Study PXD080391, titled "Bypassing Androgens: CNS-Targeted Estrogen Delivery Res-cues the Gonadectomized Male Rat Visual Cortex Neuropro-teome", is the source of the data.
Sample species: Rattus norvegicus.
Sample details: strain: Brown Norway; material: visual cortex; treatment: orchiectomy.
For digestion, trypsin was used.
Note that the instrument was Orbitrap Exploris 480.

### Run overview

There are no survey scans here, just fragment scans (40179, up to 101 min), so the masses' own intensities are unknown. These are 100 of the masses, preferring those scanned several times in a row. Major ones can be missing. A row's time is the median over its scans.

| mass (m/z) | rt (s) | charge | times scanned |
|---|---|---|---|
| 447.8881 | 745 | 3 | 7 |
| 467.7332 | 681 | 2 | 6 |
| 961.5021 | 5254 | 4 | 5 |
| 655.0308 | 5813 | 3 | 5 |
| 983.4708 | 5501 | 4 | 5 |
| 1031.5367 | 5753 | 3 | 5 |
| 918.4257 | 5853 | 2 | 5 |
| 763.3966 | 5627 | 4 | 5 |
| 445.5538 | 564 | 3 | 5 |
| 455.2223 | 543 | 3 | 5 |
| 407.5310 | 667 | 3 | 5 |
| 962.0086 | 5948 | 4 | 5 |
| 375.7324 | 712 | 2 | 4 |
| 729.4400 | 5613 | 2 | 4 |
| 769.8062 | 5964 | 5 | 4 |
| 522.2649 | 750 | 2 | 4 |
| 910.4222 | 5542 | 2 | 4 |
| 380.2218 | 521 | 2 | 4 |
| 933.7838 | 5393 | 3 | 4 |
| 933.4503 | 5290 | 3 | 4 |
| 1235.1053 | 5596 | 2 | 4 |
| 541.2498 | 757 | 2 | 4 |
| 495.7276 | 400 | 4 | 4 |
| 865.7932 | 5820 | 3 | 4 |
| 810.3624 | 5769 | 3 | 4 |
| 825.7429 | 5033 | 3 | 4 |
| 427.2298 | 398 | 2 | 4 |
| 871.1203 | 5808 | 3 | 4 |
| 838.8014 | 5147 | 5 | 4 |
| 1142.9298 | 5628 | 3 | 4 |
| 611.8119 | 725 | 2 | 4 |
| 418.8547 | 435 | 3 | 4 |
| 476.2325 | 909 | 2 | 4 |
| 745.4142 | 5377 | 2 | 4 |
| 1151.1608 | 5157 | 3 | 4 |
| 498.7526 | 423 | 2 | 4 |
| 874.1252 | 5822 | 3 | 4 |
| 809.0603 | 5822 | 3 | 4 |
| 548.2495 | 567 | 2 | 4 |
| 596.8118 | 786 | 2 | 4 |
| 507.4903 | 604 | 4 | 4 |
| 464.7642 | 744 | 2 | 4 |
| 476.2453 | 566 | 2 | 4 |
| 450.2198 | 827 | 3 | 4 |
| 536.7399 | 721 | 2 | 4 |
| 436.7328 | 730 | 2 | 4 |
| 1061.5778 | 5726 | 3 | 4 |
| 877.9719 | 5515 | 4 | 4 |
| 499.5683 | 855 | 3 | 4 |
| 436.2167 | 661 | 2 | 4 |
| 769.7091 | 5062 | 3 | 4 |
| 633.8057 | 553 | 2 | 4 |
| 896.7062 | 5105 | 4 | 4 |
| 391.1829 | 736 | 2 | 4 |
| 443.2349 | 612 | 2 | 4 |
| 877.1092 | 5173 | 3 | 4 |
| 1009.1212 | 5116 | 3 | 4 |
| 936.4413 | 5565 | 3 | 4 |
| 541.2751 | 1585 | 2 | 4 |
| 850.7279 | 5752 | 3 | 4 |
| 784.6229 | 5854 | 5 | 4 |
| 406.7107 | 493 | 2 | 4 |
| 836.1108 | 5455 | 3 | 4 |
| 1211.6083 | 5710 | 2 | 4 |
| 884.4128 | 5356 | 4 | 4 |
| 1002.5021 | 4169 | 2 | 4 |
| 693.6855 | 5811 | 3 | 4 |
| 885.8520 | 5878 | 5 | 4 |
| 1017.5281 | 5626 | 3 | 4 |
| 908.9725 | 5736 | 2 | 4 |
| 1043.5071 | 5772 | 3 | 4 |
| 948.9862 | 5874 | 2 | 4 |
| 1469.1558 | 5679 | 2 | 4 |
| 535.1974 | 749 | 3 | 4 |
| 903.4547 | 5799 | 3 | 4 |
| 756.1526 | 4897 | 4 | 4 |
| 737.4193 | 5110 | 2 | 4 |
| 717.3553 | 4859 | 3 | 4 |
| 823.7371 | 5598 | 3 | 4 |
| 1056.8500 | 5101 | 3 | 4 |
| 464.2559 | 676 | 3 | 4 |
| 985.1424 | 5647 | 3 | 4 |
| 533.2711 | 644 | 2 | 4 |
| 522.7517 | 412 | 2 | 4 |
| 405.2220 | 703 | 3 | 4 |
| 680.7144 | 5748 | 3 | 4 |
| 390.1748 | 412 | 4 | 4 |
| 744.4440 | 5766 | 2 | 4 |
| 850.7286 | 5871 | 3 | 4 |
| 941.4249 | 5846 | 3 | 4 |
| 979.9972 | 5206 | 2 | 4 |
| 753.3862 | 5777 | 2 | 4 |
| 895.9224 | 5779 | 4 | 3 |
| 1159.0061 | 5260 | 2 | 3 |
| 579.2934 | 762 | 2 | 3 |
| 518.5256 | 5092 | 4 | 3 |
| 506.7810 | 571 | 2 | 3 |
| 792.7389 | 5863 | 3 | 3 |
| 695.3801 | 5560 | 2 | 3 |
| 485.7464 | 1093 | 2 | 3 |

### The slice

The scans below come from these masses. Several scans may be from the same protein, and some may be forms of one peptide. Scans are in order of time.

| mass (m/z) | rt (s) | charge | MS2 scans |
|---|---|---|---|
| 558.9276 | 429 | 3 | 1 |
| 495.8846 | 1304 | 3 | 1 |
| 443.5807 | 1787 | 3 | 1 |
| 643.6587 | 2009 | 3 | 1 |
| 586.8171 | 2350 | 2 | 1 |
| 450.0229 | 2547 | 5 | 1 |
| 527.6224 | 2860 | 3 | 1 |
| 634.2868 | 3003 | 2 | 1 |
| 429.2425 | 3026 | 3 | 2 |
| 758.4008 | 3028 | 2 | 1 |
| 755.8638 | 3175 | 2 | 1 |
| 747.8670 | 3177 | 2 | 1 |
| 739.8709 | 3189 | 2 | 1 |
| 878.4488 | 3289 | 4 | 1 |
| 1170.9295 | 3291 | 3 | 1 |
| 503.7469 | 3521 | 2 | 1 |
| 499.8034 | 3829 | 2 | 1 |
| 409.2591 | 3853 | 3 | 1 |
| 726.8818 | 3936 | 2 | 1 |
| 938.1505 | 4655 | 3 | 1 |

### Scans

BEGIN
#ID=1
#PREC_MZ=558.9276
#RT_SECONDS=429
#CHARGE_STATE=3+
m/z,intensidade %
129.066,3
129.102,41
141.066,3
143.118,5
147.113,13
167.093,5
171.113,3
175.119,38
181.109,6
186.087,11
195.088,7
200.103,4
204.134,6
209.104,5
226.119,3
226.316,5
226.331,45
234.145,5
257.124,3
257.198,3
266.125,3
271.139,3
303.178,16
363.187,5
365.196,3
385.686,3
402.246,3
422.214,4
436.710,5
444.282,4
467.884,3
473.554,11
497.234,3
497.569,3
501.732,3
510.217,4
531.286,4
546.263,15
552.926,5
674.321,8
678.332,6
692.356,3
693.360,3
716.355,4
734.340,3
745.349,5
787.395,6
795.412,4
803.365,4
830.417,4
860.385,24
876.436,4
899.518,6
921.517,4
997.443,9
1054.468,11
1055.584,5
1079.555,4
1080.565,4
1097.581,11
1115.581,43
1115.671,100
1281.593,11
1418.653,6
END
Peptide candidates:
1. GQAHGAVGHGEQGGEQR: 99%
Ions assigned:
175.12: y1
186.09: b2
257.12: b3
266.13: internal-AHG
303.18: y2
365.20: internal-HGAV
436.71: b10²⁺
473.55: y14³⁺
497.23: y15³⁺
497.57: y15³⁺ M+1
546.26: y5
552.93: precursor-H2O³⁺
674.32: y6
678.33: b8
745.35: y15²⁺
803.37: y7
860.39: y8
997.44: y9
1054.47: y10
1281.59: y13
1418.65: y14

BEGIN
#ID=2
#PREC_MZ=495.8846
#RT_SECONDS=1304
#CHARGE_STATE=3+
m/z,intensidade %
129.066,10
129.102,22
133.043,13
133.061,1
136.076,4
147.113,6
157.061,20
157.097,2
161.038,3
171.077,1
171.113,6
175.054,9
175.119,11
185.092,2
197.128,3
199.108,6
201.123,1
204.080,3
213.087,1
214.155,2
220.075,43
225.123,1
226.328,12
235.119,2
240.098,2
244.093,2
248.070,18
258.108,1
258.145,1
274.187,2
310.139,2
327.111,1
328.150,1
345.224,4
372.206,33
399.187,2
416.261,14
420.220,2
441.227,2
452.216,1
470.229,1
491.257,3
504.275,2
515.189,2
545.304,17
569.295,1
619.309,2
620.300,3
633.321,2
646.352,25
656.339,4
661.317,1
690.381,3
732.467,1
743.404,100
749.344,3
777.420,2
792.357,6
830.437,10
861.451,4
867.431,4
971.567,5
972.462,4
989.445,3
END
Peptide candidates:
1. C[+57.0215]ASEGNPHELESR: 90%
Ions assigned:
133.04: a1
175.12: y1
204.08: a2
504.28: y4
633.32: y5
867.43: y7
Further peaks fit a co-eluting peptide: C[+57.0215]SPTEAAVR [z=2] - b2 248.07, y2 274.19, y3 345.22, y4 416.26, y5 545.30, y6 646.35, y7 743.40, y8 830.44

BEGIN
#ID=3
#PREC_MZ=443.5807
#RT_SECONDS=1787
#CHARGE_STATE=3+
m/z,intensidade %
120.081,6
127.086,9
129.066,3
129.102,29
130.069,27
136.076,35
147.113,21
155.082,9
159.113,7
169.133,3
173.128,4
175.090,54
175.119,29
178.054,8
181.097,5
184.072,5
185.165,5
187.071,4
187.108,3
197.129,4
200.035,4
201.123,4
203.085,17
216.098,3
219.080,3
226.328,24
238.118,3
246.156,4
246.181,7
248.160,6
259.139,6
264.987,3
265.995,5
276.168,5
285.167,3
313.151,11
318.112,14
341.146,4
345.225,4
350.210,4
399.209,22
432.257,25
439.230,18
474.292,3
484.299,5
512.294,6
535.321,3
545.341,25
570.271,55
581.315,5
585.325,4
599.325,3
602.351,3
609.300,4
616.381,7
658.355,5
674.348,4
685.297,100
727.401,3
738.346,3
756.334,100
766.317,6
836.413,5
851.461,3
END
Peptide candidates:
1. RQNLSQQLDVK: 90%
Ions assigned:
129.10: y1-H2O
147.11: y1
246.18: y2
285.17: b2
399.21: b3
474.29: y4
484.30: a4
512.29: b4
581.32: b5-H2O
585.33: y5-NH3
599.33: b5
602.35: y5

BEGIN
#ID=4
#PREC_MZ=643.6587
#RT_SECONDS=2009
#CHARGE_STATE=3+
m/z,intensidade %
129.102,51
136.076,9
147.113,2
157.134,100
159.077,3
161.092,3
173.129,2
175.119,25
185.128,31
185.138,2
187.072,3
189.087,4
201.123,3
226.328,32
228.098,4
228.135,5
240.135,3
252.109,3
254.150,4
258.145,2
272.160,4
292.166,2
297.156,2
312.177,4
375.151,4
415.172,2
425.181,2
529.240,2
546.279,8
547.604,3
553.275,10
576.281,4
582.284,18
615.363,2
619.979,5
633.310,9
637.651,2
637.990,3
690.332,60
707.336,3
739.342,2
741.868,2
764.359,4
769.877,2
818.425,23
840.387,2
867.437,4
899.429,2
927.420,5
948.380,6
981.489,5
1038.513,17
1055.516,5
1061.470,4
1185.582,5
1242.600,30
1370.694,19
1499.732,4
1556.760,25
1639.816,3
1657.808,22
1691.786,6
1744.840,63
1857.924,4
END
Peptide candidates:
1. ALSTGEKGFGYKGSSFHR: 99%
Ions assigned:
136.08: immonium Y
157.13: a2
159.08: internal-TG
161.09: internal-ST-CO
173.13: internal-LS-CO
175.12: y1
185.13: b2
187.07: internal-GE
189.09: internal-ST
201.12: internal-LS
240.14: internal-EK-H2O
254.15: b3-H2O
258.15: internal-EK
272.16: b3
292.17: internal-YK
312.18: y2
375.15: internal-STGE
425.18: internal-GFGY
546.28: y4
553.28: y15³⁺
582.28: y16³⁺
619.98: y17³⁺
633.31: y5
637.65: precursor-H2O³⁺
637.99: precursor-H2O³⁺ M+1
690.33: y6
769.88: y14-H2O²⁺
818.43: y7
981.49: y8
1038.51: y9
1185.58: y10
1242.60: y11
1370.69: y12
1499.73: y13
1556.76: y14
1657.81: y15
1744.84: y16
1857.92: y17

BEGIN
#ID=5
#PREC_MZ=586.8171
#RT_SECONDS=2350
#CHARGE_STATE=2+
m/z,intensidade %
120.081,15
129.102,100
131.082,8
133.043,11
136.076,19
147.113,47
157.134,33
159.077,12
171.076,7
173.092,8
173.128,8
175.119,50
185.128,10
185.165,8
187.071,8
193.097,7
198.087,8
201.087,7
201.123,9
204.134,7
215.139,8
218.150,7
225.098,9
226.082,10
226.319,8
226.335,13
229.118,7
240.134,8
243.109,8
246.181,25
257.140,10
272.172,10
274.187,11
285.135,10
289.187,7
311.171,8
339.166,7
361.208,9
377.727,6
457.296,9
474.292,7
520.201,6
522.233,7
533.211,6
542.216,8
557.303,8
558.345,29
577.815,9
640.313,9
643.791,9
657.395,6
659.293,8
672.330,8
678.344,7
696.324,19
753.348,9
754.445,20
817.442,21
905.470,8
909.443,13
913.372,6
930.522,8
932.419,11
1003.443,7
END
Relative to scan 3, this peptide measures about 156.10 Da lighter. Recurring here: scan 3's y1, y2 and y4. Moved by the same mass: scan 3's b3 to 243.11 (b2 here).
Peptide candidates:
1. QNLSQQLDVK: 99%
Ions assigned:
129.10: y1-H2O
147.11: y1
225.10: b2-H2O
226.08: b2-NH3
243.11: b2
246.18: y2
339.17: b3-NH3
361.21: y3
474.29: y4
577.82: precursor-H2O²⁺
817.44: y7
909.44: b8-H2O
930.52: y8

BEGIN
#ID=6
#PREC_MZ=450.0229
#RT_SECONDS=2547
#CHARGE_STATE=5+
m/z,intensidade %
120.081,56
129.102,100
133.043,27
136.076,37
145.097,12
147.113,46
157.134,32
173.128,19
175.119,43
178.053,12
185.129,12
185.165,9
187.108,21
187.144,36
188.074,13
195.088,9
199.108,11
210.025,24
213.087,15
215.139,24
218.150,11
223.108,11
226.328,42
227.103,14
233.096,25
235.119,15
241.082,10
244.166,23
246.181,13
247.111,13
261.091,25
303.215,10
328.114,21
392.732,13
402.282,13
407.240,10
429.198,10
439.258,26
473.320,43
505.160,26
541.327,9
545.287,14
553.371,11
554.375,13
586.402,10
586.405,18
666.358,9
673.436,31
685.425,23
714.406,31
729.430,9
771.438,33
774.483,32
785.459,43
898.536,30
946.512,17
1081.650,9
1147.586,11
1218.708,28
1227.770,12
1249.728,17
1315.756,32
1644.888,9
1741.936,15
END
Peptide candidates:
1. MEEDPDDVPHGHITSLAVKR: 99%
Ions assigned:
175.12: y1
233.10: a2
261.09: b2
303.22: y2
328.11: internal-DPD
402.28: y3
429.20: internal-PHGH
439.26: y12³⁺
473.32: y4
505.16: b4
541.33: y10²⁺
586.41: y5
673.44: y6
774.48: y7
1081.65: y10
1218.71: y11
1315.76: y12
1644.89: y15
1741.94: y16

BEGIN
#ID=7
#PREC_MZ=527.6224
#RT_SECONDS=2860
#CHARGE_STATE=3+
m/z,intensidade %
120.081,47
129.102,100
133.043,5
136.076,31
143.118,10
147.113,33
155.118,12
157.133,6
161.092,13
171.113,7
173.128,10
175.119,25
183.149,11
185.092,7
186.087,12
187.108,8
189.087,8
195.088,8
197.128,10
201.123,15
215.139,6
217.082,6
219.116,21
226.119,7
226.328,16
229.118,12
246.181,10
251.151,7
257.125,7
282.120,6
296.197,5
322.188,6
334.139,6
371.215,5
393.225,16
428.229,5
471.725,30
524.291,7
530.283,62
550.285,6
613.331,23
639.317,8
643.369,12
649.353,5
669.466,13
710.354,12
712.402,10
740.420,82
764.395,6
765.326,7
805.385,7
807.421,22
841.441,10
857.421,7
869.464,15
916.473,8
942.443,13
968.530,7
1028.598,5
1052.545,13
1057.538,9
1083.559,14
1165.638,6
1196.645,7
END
Peptide candidates:
1. KNAALDVEPIHAFR: 99%
Ions assigned:
120.08: immonium F
175.12: y1
226.12: b2-NH3
257.13: internal-NAA
322.19: y2
393.23: y3
530.28: y4
613.33: b6
643.37: y5
712.40: b7
740.42: y6
841.44: b8
869.46: y7
968.53: y8
1083.56: y9
1196.65: y10
Further peaks fit a co-eluting peptide: TSGHVDKFADFMVK [z=3] - y1 147.11, b2 189.09, y2 246.18, y4 524.29, y5 639.32, y6 710.35, y7 857.42

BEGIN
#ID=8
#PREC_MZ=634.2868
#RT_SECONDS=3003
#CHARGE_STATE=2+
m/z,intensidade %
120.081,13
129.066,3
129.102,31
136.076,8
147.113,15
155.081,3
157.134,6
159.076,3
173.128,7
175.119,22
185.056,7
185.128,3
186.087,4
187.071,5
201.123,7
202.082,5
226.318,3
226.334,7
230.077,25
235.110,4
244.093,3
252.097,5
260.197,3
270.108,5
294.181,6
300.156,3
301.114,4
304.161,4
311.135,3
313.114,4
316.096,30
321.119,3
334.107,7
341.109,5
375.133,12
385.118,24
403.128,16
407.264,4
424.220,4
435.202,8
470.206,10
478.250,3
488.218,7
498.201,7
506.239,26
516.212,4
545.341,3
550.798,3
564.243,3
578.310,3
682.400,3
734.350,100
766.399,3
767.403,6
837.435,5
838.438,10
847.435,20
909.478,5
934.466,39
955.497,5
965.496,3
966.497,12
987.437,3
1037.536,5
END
Peptide candidates:
1. EGM[+15.9949]SIVEAMER: 99%
Ions assigned:
159.08: a2
173.13: internal-SI-CO
175.12: y1
187.07: b2
201.12: internal-SI
270.11: b3-CH4SO
300.16: internal-VEA
304.16: y2
316.10: b3-H2O
334.11: b3
403.13: b4-H2O
424.22: y7²⁺
435.20: y3
506.24: y4
516.21: b5-H2O
734.35: y6
847.44: y7
934.47: y8
Further peaks fit a co-eluting peptide: DNAGAATEEFIK [z=2] - y1 147.11, b2 230.08, y2 260.20, b3 301.11, y3 407.26, y6 766.40, y7 837.44, y9 965.50

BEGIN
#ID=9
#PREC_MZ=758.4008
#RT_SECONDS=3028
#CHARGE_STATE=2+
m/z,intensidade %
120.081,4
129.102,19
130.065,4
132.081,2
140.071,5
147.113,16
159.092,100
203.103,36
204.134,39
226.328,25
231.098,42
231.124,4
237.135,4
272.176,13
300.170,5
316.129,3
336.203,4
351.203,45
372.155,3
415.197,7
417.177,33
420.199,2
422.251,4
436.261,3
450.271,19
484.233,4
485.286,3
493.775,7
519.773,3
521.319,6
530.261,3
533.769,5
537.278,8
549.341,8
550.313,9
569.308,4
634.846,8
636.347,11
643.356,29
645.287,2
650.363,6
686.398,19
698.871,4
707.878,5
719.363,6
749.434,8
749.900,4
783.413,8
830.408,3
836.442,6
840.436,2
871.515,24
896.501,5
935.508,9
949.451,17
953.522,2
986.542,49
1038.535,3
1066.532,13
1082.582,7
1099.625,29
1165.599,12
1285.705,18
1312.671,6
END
Peptide candidates:
1. TEWLDGKHVVFGK: 99%
Ions assigned:
120.08: immonium F
129.10: y1-H2O
147.11: y1
159.09: immonium W
203.10: a2
204.13: y2
231.10: b2
237.14: internal-HV
272.18: internal-WL-CO
300.17: internal-WL
316.13: internal-EW
336.20: internal-HVV
351.20: y3
415.20: internal-WLD
417.18: b3
422.25: internal-GKHV
436.26: y8²⁺
450.27: y4
484.23: b8²⁺
493.78: y9²⁺
530.26: b4
533.77: b9²⁺
549.34: y5
550.31: y10²⁺
634.85: y11-NH3²⁺
643.36: y11²⁺
645.29: b5
686.40: y6
698.87: y12-H2O²⁺
707.88: y12²⁺
830.41: b7
871.52: y8
949.45: b8-H2O
986.54: y9
1038.54: a9
1066.53: b9
1099.63: y10
1165.60: b10
1285.71: y11
1312.67: b11

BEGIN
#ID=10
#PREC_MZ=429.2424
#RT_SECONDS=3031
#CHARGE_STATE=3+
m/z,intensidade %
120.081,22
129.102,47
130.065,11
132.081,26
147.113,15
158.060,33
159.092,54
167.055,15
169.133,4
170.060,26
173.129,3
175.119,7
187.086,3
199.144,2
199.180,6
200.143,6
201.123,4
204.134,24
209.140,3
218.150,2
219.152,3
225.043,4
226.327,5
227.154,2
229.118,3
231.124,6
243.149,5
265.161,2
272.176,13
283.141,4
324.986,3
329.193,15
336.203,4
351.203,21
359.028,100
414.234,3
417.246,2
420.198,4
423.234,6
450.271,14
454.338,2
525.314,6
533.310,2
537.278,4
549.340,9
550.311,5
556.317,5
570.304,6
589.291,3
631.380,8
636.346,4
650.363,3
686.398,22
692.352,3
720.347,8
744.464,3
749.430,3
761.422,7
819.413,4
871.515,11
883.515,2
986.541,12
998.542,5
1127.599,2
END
Against scan 9, this peptide measures about 230.08 Da lighter. Shared peaks include that scan's y1, y2, y3, y4, y5, y6, y8 and y9.
Peptide candidates:
1. WLDGKHVVFGK: 90%
Ions assigned:
120.08: immonium F
129.10: y1-H2O
147.11: y1
159.09: immonium W
204.13: y2
272.18: a2
336.20: internal-HVV
351.20: y3
414.23: internal-LDGK
423.23: precursor-H2O³⁺
450.27: y4
549.34: y5
570.30: b10²⁺
686.40: y6
720.35: b6-NH3
819.41: b7-NH3
871.52: y8
986.54: y9

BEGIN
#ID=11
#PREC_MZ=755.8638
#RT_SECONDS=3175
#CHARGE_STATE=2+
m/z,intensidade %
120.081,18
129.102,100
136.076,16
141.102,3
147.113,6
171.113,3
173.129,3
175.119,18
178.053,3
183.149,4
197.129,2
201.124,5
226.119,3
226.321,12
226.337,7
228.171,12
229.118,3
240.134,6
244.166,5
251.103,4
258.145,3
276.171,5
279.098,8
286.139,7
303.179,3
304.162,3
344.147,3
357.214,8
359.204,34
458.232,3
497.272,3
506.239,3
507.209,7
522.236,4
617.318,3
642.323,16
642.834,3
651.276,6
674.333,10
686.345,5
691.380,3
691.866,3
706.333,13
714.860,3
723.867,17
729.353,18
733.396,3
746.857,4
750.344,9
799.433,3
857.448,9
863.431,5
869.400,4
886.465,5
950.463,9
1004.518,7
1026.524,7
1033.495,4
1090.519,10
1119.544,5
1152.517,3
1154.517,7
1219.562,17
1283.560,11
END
Peptide candidates:
1. VKEGM[+15.9949]SIVEAM[+15.9949]ER: 99%
Ions assigned:
175.12: y1
228.17: b2
304.16: y2
357.21: b3
497.27: b5-CH4SO
522.24: y4
651.28: y5
674.33: y12-CH4SO²⁺
686.35: y6-CH4SO
706.33: y12²⁺
723.87: precursor-CH4SO²⁺
746.86: precursor-H2O²⁺
750.34: y6
799.43: y7-CH4SO
863.43: y7
886.47: y8-CH4SO
950.46: y8
1033.50: y9-CH4SO
1090.52: y10-CH4SO
1154.52: y10
1219.56: y11-CH4SO
1283.56: y11

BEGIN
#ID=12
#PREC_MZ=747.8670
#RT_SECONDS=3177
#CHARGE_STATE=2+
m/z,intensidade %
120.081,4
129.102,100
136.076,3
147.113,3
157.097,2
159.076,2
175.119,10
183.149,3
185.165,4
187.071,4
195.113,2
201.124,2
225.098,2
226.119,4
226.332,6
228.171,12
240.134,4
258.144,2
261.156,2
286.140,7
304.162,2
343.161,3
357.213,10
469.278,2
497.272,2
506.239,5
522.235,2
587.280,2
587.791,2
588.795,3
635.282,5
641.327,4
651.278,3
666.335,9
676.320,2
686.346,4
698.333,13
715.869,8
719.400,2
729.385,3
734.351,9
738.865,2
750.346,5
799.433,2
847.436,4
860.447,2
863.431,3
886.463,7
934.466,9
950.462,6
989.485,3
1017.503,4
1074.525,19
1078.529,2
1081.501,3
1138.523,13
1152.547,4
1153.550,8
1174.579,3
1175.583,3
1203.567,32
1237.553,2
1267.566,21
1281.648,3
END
Compared with scan 11, this peptide measures about 15.99 Da lighter. The peaks in common include scan 11's b2, b3, y1 and y2. Moved by the same mass: scan 11's y4 to 506.24, y5 to 635.28, y6 to 734.35, y7 to 847.44, y8 to 934.47.
Peptide candidates:
1. VKEGM[+15.9949]SIVEAMER: 98%
Ions assigned:
175.12: y1
228.17: b2
304.16: y2
357.21: b3
497.27: b5-CH4SO
506.24: y4
587.28: b11-H2O²⁺
635.28: y5
666.34: y12-CH4SO²⁺
698.33: y12²⁺
715.87: precursor-CH4SO²⁺
734.35: y6
738.87: precursor-H2O²⁺
847.44: y7
860.45: b8
934.47: y8
1017.50: y9-CH4SO
1074.53: y10-CH4SO
1081.50: y9
1138.52: y10
1203.57: y11-CH4SO
1267.57: y11

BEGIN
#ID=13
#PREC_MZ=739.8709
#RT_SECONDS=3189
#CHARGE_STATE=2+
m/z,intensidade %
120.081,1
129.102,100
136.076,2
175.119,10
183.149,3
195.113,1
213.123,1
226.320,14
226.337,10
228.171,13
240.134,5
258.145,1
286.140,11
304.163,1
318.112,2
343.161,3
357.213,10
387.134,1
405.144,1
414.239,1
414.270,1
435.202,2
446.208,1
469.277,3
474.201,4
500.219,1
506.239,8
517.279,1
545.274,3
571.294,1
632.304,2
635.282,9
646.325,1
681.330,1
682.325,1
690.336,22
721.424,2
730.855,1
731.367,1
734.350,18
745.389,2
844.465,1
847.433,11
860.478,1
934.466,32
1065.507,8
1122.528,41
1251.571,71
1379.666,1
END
Against scan 12, the neutral mass is about 15.99 Da lighter. The peaks in common include that scan's b3, y1, y2, y4, y5, y6, y7 and y8. Shifted by that mass, divided by the ion's charge: that scan's b8 to 844.47, y9 to 1065.51, y10 to 1122.53, y11 to 1251.57, y12²⁺ to 690.34.
Peptide candidates:
1. VKEGMSIVEAMER: 99%
Ions assigned:
175.12: y1
228.17: b2
240.13: internal-KE-H2O
258.15: internal-KE
304.16: y2
318.11: internal-EGM
357.21: b3
405.14: internal-EGMS
414.24: b4
435.20: y3
446.21: internal-KEGM
506.24: y4
517.28: a5
545.27: b5
632.30: b6
635.28: y5
681.33: y12-H2O²⁺
690.34: y12²⁺
734.35: y6
745.39: b7
844.47: b8
847.43: y7
934.47: y8
1065.51: y9
1122.53: y10
1251.57: y11
1379.67: y12

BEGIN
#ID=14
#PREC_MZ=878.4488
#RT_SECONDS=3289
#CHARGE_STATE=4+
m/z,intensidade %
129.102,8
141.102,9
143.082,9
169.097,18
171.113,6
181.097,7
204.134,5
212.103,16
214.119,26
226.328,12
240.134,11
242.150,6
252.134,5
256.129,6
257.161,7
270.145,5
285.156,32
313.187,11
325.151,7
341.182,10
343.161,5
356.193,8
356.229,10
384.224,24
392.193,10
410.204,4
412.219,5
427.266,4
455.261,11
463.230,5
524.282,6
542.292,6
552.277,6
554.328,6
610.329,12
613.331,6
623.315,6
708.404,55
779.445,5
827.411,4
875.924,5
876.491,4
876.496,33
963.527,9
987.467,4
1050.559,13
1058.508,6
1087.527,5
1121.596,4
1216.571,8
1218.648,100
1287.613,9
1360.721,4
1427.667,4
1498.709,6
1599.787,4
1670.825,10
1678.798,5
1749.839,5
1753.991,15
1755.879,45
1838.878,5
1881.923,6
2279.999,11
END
Peptide candidates:
1. AAAAVASAASC[+57.0215]RPLGSGTAPNPTAAAPASSPAPGPGPVGK: 99%
Ions assigned:
129.10: y1-H2O
141.10: internal-AP-CO
143.08: b2
169.10: internal-AP
171.11: internal-AV
204.13: y2
212.10: internal-PN
214.12: b3
240.13: internal-AAP
242.15: internal-AAV
252.13: internal-PGP
256.13: internal-PAS
257.16: a4
270.15: internal-TAP
285.16: b4
313.19: internal-AAAV
341.18: internal-PTAA
343.16: internal-PASS
356.23: a5
384.22: b5
410.20: internal-PNPT
412.22: internal-PLGSG
427.27: a6
455.26: b6
524.28: b7-H2O
542.29: b7
552.28: internal-PNPTAA
554.33: y6
613.33: b8
708.40: y8
779.45: y9
827.41: b19-NH3²⁺
875.92: b20-NH3²⁺
876.49: y10
963.53: y11
1050.56: y12
1087.53: b12
1121.60: y13
1218.65: y14
1360.72: y16
1599.79: b18
1670.83: b19
1881.92: b21

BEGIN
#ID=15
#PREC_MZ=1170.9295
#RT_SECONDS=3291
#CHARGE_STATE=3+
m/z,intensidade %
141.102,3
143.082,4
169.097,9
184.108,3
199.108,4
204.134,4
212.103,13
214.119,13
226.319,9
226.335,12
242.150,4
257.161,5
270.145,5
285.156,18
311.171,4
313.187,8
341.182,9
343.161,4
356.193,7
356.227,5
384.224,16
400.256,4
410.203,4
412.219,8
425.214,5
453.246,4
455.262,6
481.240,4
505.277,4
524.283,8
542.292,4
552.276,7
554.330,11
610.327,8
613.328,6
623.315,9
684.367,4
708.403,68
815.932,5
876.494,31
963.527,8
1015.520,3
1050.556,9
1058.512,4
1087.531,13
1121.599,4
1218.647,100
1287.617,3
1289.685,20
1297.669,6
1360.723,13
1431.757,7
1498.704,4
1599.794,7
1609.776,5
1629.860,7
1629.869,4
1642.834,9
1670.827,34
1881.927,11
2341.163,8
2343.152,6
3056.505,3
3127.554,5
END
Same neutral mass as scan 14, in a different charge state and at about the same time. The peaks in common include scan 14's y6, y8, y10, y11, y12, y13, y14 and y16.
Peptide candidates:
1. AAAAVASAASC[+57.0215]RPLGSGTAPNPTAAAPASSPAPGPGPVGK: 99%
Ions assigned:
141.10: internal-AP-CO
143.08: b2
169.10: internal-AP
184.11: internal-PN-CO
199.11: internal-PT
204.13: y2
212.10: internal-PN
214.12: b3
242.15: internal-AAV
257.16: a4
270.15: internal-TAP
285.16: b4
311.17: internal-AAAP
313.19: internal-AAAV
341.18: internal-PTAA
343.16: internal-PASS
356.23: a5
384.22: b5
400.26: y4
410.20: internal-PNPT
412.22: internal-PLGSG
455.26: b6
481.24: internal-PNPTA
505.28: internal-PGPGPV
524.28: b7-H2O
542.29: b7
552.28: internal-PNPTAA
554.33: y6
613.33: b8
684.37: b9
708.40: y8
876.49: y10
963.53: y11
1050.56: y12
1087.53: b12
1121.60: y13
1218.65: y14
1289.69: y15
1297.67: b14
1360.72: y16
1431.76: y17
1599.79: b18
1629.86: y19
1642.83: a19
1670.83: b19
1881.93: b21
3056.51: y34
3127.55: y35

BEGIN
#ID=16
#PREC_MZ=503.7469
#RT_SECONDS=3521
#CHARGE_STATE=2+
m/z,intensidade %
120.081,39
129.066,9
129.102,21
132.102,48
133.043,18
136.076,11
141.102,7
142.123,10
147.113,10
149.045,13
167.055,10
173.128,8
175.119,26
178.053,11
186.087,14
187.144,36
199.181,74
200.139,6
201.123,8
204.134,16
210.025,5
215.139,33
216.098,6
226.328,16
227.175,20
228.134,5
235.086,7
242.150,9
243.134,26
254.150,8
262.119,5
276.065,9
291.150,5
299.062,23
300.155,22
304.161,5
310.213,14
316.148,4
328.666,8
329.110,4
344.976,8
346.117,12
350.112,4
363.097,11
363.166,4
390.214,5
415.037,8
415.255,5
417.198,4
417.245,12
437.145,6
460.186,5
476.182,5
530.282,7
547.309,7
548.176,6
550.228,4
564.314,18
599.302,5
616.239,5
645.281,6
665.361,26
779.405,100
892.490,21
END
Peptide candidates:
1. ITISDC[+57.0215]GQL: 80%
Ions assigned:
132.10: y1
133.04: immonium C(cam)
187.14: a2
215.14: b2
242.15: y2-H2O
243.13: y2-NH3
300.16: y3-NH3
310.21: b3-H2O
316.15: internal-ISD
346.12: internal-C[+57.0215]GQ
363.10: internal-SDC[+57.0215]
415.26: b4
417.20: internal-TISD
460.19: y4-NH3
476.18: internal-ISDC[+57.0215]
530.28: b5
Further peaks fit a co-eluting peptide: LLNTFLER [z=2] - y1 175.12, b2 227.18, y2 304.16, y3 417.25, y4 564.31, y5 665.36, y6 779.41, y7 892.49

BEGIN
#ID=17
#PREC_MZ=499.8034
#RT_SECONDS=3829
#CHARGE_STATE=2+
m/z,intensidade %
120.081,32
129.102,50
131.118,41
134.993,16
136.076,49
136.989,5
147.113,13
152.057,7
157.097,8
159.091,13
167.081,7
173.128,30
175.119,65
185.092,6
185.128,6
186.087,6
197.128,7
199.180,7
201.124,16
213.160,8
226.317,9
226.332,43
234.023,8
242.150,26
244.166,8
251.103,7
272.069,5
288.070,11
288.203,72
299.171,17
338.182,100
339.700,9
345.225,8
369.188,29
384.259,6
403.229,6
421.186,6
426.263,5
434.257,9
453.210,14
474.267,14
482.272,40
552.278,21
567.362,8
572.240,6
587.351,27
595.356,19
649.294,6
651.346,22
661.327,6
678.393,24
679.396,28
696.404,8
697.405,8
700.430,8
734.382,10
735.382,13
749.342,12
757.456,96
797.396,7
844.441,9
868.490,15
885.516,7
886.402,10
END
Peptide candidates:
1. LQGILADLR: 99%
Ions assigned:
175.12: y1
242.15: b2
288.20: y2
299.17: b3
403.23: y3
434.26: y8-H2O²⁺
474.27: y4
587.35: y5
700.43: y6
757.46: y7
868.49: y8-NH3
885.52: y8
Further peaks fit a co-eluting peptide: RPDLLTM[+15.9949]VVDYR [z=3] - y2 338.18, b3 369.19, y3 453.21, b4 482.27, y4 552.28, b5 595.36, y5 651.35, b6 696.40

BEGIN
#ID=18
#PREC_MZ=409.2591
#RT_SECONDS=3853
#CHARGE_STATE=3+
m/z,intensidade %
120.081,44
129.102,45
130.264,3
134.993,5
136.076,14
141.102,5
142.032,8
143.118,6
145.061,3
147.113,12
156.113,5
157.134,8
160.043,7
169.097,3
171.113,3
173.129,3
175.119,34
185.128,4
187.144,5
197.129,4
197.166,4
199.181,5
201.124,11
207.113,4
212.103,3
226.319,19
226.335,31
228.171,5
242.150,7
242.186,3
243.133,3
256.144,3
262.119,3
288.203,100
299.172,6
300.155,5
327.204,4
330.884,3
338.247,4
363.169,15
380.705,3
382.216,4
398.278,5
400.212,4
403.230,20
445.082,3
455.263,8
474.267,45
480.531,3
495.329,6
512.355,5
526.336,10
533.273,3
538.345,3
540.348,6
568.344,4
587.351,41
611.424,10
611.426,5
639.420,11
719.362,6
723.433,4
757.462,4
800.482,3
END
Compared with scan 17, the neutral mass is about 227.16 Da heavier. The peaks in common include scan 17's y1, y2, y3, y4, y5 and y7. Shifted by that mass: scan 17's b3 to 526.34 (b5 here).
Peptide candidates:
1. VKLQGILADLR: 99%
Ions assigned:
143.12: internal-GI-CO
157.13: internal-LA-CO
171.11: internal-GI
175.12: y1
185.13: internal-LA
228.17: b2
242.15: internal-LQ
242.19: internal-KL
288.20: y2
299.17: internal-LQG
300.16: internal-LAD
403.23: y3
474.27: y4
526.34: b5
587.35: y5
611.42: a6
639.42: b6
757.46: y7

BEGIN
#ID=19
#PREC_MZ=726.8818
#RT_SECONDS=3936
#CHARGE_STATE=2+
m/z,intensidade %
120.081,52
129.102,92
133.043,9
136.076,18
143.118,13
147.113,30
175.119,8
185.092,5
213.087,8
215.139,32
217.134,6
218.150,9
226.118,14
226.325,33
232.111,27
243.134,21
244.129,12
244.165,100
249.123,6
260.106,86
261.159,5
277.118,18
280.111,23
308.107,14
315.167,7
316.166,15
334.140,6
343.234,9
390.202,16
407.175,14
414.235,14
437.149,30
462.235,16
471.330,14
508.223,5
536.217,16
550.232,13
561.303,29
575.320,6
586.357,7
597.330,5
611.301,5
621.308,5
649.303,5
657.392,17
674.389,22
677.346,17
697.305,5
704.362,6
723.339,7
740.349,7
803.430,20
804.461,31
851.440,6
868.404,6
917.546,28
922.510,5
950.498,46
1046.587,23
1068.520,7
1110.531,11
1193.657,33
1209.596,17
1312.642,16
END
Peptide candidates:
1. VC[+57.0215]FELFADKVPK: 99%
Ions assigned:
120.08: immonium F
129.10: y1-H2O
133.04: immonium C(cam)
147.11: y1
232.11: a2
244.13: internal-DK
244.17: y2
249.12: internal-FE-CO
260.11: b2
261.16: internal-LF
277.12: internal-FE
280.11: internal-C[+57.0215]F-CO
308.11: internal-C[+57.0215]F
315.17: internal-ADK
334.14: internal-FAD
343.23: y3
390.20: internal-FEL
407.18: b3
414.24: internal-ADKV
437.15: internal-C[+57.0215]FE
462.24: internal-FADK
471.33: y4
508.22: a4
536.22: b4
550.23: internal-C[+57.0215]FEL
586.36: y5
597.33: y10²⁺
621.31: a5
649.30: b5
657.39: y6
677.35: y11²⁺
804.46: y7
917.55: y8
1046.59: y9
1110.53: b9
1193.66: y10
1209.60: b10
Further peaks fit a co-eluting peptide: LEEMGFKDTDPDSKPFSLQETYEAK [z=4] - y2 218.15, b2 243.13, y5 611.30, y6 740.35, y7 868.40, y9 1068.52, y11 1312.64

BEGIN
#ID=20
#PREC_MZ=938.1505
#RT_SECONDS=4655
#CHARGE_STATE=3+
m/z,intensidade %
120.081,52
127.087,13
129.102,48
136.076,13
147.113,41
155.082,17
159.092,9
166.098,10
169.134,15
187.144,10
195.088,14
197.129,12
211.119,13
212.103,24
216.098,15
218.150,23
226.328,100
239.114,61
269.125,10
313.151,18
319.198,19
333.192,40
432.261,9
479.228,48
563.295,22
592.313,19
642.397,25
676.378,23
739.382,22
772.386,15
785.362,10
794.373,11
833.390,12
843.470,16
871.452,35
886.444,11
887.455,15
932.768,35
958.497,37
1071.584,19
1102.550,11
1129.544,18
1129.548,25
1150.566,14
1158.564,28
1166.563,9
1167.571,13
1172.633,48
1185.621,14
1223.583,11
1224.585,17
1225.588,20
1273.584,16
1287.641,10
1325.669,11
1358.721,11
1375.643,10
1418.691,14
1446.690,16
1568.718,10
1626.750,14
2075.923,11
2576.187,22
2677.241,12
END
Peptide candidates:
1. KADLSEQVSNGPVESVTLDNSPLVWK: 99%
Ions assigned:
129.10: y1-H2O
147.11: y1
159.09: immonium W
269.13: internal-NGP
333.19: y2
432.26: y3
642.40: y5
772.39: b7
843.47: y7
871.45: b8
1071.58: y9
1129.55: b11
1172.63: y10
1325.67: b13
1358.72: y12

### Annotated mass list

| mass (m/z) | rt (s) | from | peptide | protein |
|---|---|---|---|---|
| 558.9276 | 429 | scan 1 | GQAHGAVGHGEQGGEQR | Naa10 |
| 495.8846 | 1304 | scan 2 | C[+57.0215]ASEGNPHELESR | Strn4 |
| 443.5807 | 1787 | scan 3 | RQNLSQQLDVK | Atp2b4 |
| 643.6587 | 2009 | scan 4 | ALSTGEKGFGYKGSSFHR | Ppia |
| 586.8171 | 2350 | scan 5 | QNLSQQLDVK | Atp2b4 |
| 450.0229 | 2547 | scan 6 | MEEDPDDVPHGHITSLAVKR | Naa10 |
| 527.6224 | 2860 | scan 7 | KNAALDVEPIHAFR | Strn4 |
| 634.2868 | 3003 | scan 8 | EGM[+15.9949]SIVEAMER | Ppia |
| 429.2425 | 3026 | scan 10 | WLDGKHVVFGK | Ppia (or a close relative) |
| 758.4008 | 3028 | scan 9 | TEWLDGKHVVFGK | Ppia |
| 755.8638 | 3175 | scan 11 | VKEGM[+15.9949]SIVEAM[+15.9949]ER | Ppia |
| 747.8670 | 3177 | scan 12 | VKEGM[+15.9949]SIVEAMER | Ppia |
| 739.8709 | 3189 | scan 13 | VKEGMSIVEAMER | Ppia |
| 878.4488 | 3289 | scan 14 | AAAAVASAASC[+57.0215]RPLGSGTAPNPTAAAPASSPAPGPGPVGK | Strn4 |
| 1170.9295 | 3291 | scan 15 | AAAAVASAASC[+57.0215]RPLGSGTAPNPTAAAPASSPAPGPGPVGK | Strn4 |
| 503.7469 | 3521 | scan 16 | ITISDC[+57.0215]GQL (uncertain) | Ppia, if the peptide is right |
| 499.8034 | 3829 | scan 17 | LQGILADLR | Strn4 |
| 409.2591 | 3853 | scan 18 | VKLQGILADLR | Strn4 |
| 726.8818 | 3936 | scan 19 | VC[+57.0215]FELFADKVPK | Ppia |
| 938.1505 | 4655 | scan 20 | KADLSEQVSNGPVESVTLDNSPLVWK | Strn4 |

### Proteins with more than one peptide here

- Scans 1 and 6: 2 peptides of N-terminal amino-acid N(alpha)-acetyltransferase NatA (Naa10, A0A8I6A9B2). These scans cover residues 73-92 and 211-227 of its 238 residues.
- Scans 2, 7, 14, 15, 17, 18 and 20: 6 peptides of Striatin 4 (Strn4, A0A8I6AK86). These scans cover residues 6-45, 146-171, 336-348, 350-360 and 481-494 of its 759 residues.
- Scans 3 and 5: 2 peptides of Isoform XA of Plasma membrane calcium-transporting ATPase 4 (Atp2b4, Q64542-2). These scans cover residues 1122-1132 of its 1169 residues.
- Scans 4, 8, 9, 10, 11, 12, 13 and 19: 6 peptides of Peptidyl-prolyl cis-trans isomerase A (Ppia, P10111). These scans cover residues 20-31, 38-55 and 119-144 of its 164 residues. 1 of the peptides could also come from a close relative. Scan 16 may belong here too.